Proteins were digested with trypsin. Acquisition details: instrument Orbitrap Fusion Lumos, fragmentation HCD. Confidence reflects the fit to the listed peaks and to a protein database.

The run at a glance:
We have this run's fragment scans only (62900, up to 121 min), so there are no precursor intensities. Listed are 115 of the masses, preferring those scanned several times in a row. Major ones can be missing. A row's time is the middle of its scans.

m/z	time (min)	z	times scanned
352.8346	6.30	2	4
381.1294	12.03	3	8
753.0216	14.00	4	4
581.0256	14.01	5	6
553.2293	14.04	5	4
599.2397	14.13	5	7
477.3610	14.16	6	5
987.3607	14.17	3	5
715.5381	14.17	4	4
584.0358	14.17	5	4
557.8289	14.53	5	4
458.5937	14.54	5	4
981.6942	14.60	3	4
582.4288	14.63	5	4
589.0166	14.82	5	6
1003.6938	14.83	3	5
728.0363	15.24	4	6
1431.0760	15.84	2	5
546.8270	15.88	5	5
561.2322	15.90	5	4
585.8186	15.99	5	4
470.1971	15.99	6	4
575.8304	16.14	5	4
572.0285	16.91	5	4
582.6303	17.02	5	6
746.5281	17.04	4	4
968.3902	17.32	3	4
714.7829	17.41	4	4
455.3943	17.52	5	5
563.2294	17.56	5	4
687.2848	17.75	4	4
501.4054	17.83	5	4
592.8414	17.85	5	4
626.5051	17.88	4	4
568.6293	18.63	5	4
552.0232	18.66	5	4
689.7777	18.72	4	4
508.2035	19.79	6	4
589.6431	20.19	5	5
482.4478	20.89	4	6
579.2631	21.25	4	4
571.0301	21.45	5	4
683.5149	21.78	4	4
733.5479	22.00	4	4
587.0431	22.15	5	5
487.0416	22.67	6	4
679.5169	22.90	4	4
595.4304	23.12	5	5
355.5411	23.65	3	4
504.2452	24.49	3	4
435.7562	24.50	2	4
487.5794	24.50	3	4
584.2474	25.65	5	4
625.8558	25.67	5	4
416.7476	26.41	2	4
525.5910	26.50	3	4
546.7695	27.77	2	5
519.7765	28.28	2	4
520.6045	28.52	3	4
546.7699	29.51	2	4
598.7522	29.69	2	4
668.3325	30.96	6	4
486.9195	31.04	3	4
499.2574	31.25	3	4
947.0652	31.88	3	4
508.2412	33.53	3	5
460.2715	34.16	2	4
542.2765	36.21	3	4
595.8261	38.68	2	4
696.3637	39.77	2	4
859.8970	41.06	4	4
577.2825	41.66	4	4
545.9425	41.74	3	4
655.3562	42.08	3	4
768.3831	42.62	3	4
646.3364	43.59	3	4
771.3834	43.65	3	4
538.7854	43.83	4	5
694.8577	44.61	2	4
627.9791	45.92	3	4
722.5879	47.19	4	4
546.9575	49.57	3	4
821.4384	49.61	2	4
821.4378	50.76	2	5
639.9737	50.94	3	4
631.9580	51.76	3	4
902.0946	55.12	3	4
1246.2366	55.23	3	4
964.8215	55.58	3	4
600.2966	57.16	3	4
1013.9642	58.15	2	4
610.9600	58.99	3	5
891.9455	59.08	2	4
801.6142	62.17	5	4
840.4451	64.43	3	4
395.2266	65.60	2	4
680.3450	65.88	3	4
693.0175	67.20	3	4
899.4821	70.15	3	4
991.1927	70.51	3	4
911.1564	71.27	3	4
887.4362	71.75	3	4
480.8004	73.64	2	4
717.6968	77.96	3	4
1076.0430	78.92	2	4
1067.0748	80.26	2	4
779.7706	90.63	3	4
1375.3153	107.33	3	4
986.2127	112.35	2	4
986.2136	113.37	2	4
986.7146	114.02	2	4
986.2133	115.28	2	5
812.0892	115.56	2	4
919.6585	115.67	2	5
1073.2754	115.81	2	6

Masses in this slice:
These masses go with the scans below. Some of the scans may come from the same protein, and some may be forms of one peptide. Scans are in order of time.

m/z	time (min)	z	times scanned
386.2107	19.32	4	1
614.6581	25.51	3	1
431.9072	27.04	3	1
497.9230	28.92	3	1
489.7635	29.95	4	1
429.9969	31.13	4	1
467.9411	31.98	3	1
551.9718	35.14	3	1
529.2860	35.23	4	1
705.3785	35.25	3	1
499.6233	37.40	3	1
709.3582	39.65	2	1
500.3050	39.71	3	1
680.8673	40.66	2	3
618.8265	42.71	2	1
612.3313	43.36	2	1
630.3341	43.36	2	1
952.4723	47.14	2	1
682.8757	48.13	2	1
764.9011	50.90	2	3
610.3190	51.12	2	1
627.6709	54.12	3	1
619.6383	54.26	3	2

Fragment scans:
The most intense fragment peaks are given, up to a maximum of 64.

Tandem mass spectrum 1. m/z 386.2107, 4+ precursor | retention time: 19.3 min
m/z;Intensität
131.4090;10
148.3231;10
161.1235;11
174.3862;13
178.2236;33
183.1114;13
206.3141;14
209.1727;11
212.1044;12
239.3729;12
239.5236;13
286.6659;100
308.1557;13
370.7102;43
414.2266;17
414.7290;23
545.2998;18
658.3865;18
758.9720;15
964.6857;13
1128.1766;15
Possible peptides:
#1 MKLNDLSPAPGSRR, low
Fragment matches: y5++ 286.6659; y7++ 370.7102; y8++ 414.2266

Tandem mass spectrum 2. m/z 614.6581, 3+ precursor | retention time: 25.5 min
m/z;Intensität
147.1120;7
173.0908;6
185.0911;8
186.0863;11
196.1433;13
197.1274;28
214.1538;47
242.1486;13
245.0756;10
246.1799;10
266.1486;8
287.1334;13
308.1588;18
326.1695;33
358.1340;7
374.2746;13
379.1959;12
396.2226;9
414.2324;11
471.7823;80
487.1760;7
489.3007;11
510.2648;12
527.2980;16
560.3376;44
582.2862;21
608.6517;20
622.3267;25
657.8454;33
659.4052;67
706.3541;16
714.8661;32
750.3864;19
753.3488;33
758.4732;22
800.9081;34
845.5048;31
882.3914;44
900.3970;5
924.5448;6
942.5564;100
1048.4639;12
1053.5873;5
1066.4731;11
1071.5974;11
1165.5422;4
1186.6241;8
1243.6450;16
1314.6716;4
Possible peptides:
#1 QITANAGDEPSVVADKVK, high
Fragment matches: y1+ 147.1120; TA internal 173.0908; PS internal 185.0911; AN internal 186.0863; a2+ 214.1538; b2+ 242.1486; DE internal 245.0756; y2+ 246.1799; TAN internal 287.1334; b3-NH3+ 326.1695; NAGD internal 358.1340; y3+ 374.2746; b4-H2O+ 396.2226; b4+ 414.2324; y9++ 471.7823; y4+ 489.3007; b5-H2O+ 510.2648; y10-H2O++ 527.2980; y5+ 560.3376; b6-NH3+ 582.2862; parent-H2O+++ 608.6517; y12++ 622.3267; y13++ 657.8454; y6+ 659.4052; y14-NH3++ 706.3541; y14++ 714.8661; y15++ 750.3864; b8-H2O+ 753.3488; y7+ 758.4732; y16++ 800.9081; y8+ 845.5048; b9-H2O+ 882.3914; b9+ 900.3970; y9-H2O+ 924.5448; y9+ 942.5564; y10-H2O+ 1053.5873; b11-H2O+ 1066.4731; y10+ 1071.5974; b12-H2O+ 1165.5422; y11+ 1186.6241; y12+ 1243.6450; y13+ 1314.6716

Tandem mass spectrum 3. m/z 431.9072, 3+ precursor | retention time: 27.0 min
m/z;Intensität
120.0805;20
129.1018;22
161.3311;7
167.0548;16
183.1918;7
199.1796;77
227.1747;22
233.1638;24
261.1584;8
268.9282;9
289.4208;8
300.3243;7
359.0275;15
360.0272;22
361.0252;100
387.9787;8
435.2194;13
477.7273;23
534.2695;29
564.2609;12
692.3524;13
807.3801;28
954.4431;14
Possible peptides:
#1 LIIFDKESSNK, high
Fragment matches: F immonium 120.0805; y1-H2O+ 129.1018; a2+ 199.1796; b2+ 227.1747; y2+ 261.1584; y4+ 435.2194; y8++ 477.7273; y9++ 534.2695; y5+ 564.2609; y6+ 692.3524; y7+ 807.3801; y8+ 954.4431

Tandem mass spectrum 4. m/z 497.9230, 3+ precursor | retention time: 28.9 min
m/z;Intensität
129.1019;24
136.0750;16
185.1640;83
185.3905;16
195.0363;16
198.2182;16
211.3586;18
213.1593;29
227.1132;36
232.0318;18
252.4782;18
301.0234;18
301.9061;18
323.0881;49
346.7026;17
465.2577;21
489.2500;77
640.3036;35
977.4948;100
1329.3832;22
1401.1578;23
Possible peptides:
#1 IVGGGMPVGC(cam)FGGKR, low
Fragment matches: a2+ 185.1640; b2+ 213.1593; y9++ 489.2500; y13++ 640.3036; y9+ 977.4948

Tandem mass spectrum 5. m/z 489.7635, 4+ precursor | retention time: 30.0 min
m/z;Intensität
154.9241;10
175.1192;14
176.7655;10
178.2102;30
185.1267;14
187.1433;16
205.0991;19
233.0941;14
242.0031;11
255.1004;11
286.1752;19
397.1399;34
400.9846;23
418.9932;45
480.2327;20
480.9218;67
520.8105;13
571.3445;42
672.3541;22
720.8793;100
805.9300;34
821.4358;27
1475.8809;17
Possible peptides:
#1 MTIAVPAERVENEVNKR, fairly high
Fragment matches: y1+ 175.1192; IA internal 185.1267; a2+ 205.0991; b2+ 233.0941; TIA internal 286.1752; y12+++ 480.9218; y11++ 672.3541; y12++ 720.8793; y14++ 805.9300

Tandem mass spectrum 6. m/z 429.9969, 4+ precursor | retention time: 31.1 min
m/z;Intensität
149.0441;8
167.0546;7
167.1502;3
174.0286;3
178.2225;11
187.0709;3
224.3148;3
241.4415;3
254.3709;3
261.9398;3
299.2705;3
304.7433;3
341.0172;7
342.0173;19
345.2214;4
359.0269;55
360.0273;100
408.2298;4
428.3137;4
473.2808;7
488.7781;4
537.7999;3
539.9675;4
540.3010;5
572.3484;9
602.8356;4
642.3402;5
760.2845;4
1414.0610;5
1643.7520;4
Possible peptides:
#1 VGDKIEVFEKVQVAR, fairly high
Fragment matches: y3+ 345.2214; y4+ 473.2808; y8++ 488.7781; y14+++ 539.9675; y14+++ M+1 540.3010; y5+ 572.3484; y10++ 602.8356; b6+ 642.3402

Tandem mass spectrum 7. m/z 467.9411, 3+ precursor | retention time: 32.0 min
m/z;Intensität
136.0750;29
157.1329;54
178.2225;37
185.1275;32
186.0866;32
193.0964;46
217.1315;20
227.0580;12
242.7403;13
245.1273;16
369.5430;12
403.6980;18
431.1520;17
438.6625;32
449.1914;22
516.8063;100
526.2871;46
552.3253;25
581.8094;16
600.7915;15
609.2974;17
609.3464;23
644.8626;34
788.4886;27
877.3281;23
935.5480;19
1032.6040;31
Possible peptides:
#1 LANAPFLKVEATK, high
Fragment matches: a2+ 157.1329; b2+ 185.1275; AN internal 186.0866; PF-CO internal 217.1315; PF internal 245.1273; y9++ 516.8063; y10++ 552.3253; y11++ 609.3464; y12++ 644.8626; y7+ 788.4886; y8+ 935.5480; y9+ 1032.6040

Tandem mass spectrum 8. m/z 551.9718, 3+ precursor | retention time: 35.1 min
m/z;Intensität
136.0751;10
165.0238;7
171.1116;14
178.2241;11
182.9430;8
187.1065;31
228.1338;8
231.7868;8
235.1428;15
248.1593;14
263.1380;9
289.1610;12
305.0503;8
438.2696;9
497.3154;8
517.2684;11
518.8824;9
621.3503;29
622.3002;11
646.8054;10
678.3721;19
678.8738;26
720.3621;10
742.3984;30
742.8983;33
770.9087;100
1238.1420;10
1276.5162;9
Possible peptides:
#1 IGGANGIGRLDIVENR, fairly high
Fragment matches: b2+ 171.1116; b3+ 228.1338; y2+ 289.1610; y4+ 517.2684; y11++ 621.3503; y12++ 678.3721; y12++ M+1 678.8738; y14++ 742.3984; y14++ M+1 742.8983; y15++ 770.9087

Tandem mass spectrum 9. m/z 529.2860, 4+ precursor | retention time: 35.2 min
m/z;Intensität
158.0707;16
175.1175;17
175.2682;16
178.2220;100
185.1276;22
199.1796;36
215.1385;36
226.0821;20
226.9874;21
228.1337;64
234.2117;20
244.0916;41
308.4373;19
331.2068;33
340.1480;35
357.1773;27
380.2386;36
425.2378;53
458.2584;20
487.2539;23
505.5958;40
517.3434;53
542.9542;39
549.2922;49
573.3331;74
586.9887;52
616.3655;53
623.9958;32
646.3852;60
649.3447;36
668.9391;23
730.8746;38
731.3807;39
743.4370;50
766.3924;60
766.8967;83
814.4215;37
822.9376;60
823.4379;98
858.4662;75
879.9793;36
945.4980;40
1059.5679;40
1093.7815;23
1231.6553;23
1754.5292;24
Possible peptides:
#1 LNELLAYHTGQDLETIKR, high
Fragment matches: y1+ 175.1175; b2+ 228.1337; b3-NH3+ 340.1480; b3+ 357.1773; y6++ 380.2386; y4+ 517.3434; y5+ 646.3852; y11++ 649.3447; y12++ 730.8746; y12++ M+1 731.3807; y13++ 766.3924; y13++ M+1 766.8967; y14-NH3++ 814.4215; y14++ 822.9376; y14++ M+1 823.4379; y9+ 1059.5679
Another precursor seems to contribute: LSDGIEIVGR, 2+, precursor 529.80. Ions: y3+ 331.2068; y5+ 573.3331; y7+ 743.4370; y8+ 858.4662; y9+ 945.4980

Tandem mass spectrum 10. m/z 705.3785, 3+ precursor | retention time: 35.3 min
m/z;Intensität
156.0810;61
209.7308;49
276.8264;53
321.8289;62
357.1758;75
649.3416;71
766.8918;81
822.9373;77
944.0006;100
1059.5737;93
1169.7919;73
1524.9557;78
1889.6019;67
The same neutral mass as scan 9, at another charge and at about the same time. The peaks in common include that scan's b3+, y9+, y11++ and y14++.
Possible peptides:
#1 LNELLAYHTGQDLETIKR, fairly high
Fragment matches: b3+ 357.1758; y11++ 649.3416; y14++ 822.9373; y16++ 944.0006; y9+ 1059.5737

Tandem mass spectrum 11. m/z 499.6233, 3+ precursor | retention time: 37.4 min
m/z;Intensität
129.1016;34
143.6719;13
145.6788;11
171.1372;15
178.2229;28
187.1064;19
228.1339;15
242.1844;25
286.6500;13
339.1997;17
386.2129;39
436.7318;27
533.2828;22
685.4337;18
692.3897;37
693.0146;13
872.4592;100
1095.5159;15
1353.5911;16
Possible peptides:
#1 LNGVLKPELFPGRG, fairly high
Fragment matches: b2+ 228.1339; LK internal 242.1844; y4+ 386.2129; y8++ 436.7318; y5+ 533.2828; y13++ 692.3897; y8+ 872.4592

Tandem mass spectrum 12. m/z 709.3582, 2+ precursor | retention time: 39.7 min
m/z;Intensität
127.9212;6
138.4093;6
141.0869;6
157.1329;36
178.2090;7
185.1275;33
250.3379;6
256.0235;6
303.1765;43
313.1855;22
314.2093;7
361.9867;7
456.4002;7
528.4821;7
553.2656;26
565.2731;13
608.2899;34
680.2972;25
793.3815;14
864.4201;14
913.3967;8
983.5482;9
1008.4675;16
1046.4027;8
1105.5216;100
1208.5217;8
Possible peptides:
#1 ALQPGSALDFDQR, high
Fragment matches: a2+ 157.1329; b2+ 185.1275; y2+ 303.1765; b3+ 313.1855; y10++ 553.2656; y4+ 565.2731; y11-H2O++ 608.2899; y5+ 680.2972; y6+ 793.3815; y7+ 864.4201; y9+ 1008.4675; y10+ 1105.5216

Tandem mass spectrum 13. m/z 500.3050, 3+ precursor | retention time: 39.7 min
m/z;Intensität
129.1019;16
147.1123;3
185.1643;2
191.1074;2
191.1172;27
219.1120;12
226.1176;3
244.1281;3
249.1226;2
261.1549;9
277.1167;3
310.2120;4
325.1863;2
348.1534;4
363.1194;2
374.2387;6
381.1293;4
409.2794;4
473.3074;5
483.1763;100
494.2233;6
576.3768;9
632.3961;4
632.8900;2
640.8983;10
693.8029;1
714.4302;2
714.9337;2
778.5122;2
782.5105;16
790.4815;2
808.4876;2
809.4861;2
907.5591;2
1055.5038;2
Possible peptides:
#1 AFEAGLKPIVVINK, high
Fragment matches: y1-H2O+ 129.1019; y1+ 147.1123; a2+ 191.1172; b2+ 219.1120; y2-NH3+ 244.1281; FE-CO internal 249.1226; y2+ 261.1549; FE internal 277.1167; PIV internal 310.2120; b3+ 348.1534; y3+ 374.2387; PIVV internal 409.2794; y4+ 473.3074; y11++ 576.3768; y12++ 640.8983; y13++ 714.4302; y13++ M+1 714.9337; y7+ 782.5105

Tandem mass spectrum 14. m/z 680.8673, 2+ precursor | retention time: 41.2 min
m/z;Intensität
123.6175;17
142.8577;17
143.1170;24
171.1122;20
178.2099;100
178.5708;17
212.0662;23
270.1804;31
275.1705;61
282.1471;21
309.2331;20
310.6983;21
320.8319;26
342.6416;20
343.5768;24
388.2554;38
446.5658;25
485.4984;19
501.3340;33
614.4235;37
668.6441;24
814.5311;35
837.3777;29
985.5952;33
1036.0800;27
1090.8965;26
Possible peptides:
#1 NNM(ox)GNSLLLIGAK, high
Fragment matches: b2-NH3+ 212.0662; y3+ 275.1705; y4+ 388.2554; y5+ 501.3340; y6+ 614.4235; y8+ 814.5311; y10+ 985.5952

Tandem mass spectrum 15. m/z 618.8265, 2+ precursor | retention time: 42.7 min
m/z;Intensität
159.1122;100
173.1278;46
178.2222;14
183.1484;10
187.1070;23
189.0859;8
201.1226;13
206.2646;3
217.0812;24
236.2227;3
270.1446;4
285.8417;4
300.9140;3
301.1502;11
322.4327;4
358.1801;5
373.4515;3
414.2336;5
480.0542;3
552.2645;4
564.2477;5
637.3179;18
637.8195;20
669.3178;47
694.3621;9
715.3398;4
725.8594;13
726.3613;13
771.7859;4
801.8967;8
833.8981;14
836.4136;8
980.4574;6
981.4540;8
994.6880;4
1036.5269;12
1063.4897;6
Possible peptides:
#1 TVSIVNAFEEK, fairly high
Fragment matches: a2+ 173.1278; b2+ 201.1226; b3-H2O+ 270.1446; y4+ 552.2645; y7+ 836.4136; y9+ 1036.5269

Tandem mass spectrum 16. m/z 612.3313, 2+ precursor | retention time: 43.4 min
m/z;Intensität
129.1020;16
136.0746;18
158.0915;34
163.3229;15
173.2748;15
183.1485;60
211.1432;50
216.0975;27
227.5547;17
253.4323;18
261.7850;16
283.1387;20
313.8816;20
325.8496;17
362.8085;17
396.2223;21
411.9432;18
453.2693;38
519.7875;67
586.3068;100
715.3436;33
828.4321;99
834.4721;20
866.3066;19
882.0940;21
Possible peptides:
#1 NAPLLEPWQR, high
Fragment matches: a2+ 158.0915; PL-CO internal 183.1485; PL internal 211.1432; b3+ 283.1387; b4+ 396.2223; PLLE internal 453.2693; y8++ 519.7875; y4+ 586.3068; y5+ 715.3436; y6+ 828.4321

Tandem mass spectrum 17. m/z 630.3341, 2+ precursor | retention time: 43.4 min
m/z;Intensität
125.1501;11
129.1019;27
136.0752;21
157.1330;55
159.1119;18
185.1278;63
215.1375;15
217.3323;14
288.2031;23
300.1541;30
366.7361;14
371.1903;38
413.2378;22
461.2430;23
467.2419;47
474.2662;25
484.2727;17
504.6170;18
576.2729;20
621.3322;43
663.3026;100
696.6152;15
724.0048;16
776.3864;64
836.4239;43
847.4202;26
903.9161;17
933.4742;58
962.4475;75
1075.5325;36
Possible peptides:
#1 ALLDALSDQASR, high
Fragment matches: a2+ 157.1330; b2+ 185.1278; LDA internal 300.1541; b4+ 413.2378; y4+ 461.2430; b5+ 484.2727; y5+ 576.2729; y6+ 663.3026; y7+ 776.3864; y8+ 847.4202; y9+ 962.4475; y10+ 1075.5325

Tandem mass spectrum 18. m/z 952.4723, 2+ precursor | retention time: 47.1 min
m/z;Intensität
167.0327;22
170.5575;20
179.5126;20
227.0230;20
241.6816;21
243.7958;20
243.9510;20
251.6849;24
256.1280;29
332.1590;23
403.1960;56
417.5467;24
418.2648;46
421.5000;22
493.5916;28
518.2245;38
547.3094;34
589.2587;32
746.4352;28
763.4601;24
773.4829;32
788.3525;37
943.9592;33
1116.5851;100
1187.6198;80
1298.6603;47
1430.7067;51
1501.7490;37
Possible peptides:
#1 APSFADQAGGNDLLETGIK, high
Fragment matches: b3+ 256.1280; PSF internal 332.1590; b4+ 403.1960; y4+ 418.2648; PSFAD internal 518.2245; y5+ 547.3094; b6+ 589.2587; b8+ 788.3525; parent-NH3++ 943.9592; y11+ 1116.5851; y12+ 1187.6198; y13-NH3+ 1298.6603; y14+ 1430.7067; y15+ 1501.7490

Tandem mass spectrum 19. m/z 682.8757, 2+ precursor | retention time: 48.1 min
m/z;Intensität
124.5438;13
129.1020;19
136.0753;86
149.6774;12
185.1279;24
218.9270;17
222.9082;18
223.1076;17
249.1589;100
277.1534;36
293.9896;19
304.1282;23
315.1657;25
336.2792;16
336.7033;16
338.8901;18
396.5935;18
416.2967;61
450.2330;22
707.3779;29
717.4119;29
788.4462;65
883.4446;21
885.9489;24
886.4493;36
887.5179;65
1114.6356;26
Possible peptides:
#1 YSAGVVALDLATGK, fairly high
Fragment matches: y1-H2O+ 129.1020; Y immonium 136.0753; a2+ 223.1076; b3-H2O+ 304.1282; SAGV internal 315.1657; y7+ 717.4119; y8+ 788.4462; y9+ 887.5179; y12+ 1114.6356

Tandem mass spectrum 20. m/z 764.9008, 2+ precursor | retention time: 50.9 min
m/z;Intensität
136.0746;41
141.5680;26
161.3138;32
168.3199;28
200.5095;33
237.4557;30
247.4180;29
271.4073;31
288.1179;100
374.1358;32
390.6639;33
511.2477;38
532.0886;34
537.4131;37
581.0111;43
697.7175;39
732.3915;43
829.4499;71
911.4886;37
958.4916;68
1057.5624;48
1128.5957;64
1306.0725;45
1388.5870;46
Possible peptides:
#1 TDALAVEGLNAALDR, fairly high
Fragment matches: b3+ 288.1179; y8+ 829.4499; y9+ 958.4916; y10+ 1057.5624; y11+ 1128.5957

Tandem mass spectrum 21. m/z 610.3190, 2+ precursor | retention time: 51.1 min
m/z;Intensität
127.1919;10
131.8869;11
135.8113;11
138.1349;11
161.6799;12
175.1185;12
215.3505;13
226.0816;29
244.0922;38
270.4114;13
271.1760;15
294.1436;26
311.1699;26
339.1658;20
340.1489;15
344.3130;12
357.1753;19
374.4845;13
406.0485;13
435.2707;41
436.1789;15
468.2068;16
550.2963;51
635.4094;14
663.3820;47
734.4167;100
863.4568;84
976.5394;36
Possible peptides:
#1 ENLEAIDFIR, high
Fragment matches: y1+ 175.1185; b2-H2O+ 226.0816; b2+ 244.0922; y2-NH3+ 271.1760; b3-H2O+ 339.1658; b3-NH3+ 340.1489; b3+ 357.1753; y3+ 435.2707; b4-H2O+ 468.2068; y4+ 550.2963; y5+ 663.3820; y6+ 734.4167; y7+ 863.4568; y8+ 976.5394

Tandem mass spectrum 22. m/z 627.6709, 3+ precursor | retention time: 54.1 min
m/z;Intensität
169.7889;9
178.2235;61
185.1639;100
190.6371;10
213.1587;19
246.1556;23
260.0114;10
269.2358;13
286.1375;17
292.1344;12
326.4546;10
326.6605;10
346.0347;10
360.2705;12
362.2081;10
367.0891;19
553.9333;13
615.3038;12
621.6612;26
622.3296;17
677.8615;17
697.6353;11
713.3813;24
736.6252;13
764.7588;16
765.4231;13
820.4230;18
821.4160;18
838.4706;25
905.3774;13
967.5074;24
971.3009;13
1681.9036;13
Possible peptides:
#1 QLDVAADALRLPAWDAR, medium
Fragment matches: y2+ 246.1556; DVA internal 286.1375; parent-H2O+++ 621.6612; y12++ 677.8615; y13++ 713.3813; y15++ 820.4230; y8-NH3+ 967.5074

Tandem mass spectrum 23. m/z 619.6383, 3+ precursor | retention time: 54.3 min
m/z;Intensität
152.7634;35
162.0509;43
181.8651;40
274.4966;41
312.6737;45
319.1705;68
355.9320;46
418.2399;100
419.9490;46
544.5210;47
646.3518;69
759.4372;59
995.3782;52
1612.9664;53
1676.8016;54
Possible peptides:
#1 LYDTQENAYLDLVSGR, fairly high
Fragment matches: y3+ 319.1705; y4+ 418.2399; y6+ 646.3518; y7+ 759.4372

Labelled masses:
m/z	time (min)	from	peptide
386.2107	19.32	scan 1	MKLNDLSPAPGSRR (uncertain)
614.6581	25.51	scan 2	QITANAGDEPSVVADKVK
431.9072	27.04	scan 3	LIIFDKESSNK
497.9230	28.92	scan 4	IVGGGMPVGC(cam)FGGKR (uncertain)
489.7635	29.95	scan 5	MTIAVPAERVENEVNKR
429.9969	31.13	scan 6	VGDKIEVFEKVQVAR
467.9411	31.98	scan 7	LANAPFLKVEATK
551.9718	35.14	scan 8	IGGANGIGRLDIVENR
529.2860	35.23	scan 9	LNELLAYHTGQDLETIKR
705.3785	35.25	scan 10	LNELLAYHTGQDLETIKR
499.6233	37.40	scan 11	LNGVLKPELFPGRG
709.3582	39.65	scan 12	ALQPGSALDFDQR
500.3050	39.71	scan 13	AFEAGLKPIVVINK
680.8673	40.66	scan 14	NNM(ox)GNSLLLIGAK
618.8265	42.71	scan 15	TVSIVNAFEEK
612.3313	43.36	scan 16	NAPLLEPWQR
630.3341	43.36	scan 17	ALLDALSDQASR
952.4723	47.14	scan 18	APSFADQAGGNDLLETGIK
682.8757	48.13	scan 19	YSAGVVALDLATGK
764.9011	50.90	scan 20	TDALAVEGLNAALDR
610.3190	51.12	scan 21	ENLEAIDFIR
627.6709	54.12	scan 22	QLDVAADALRLPAWDAR (uncertain)
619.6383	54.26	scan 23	LYDTQENAYLDLVSGR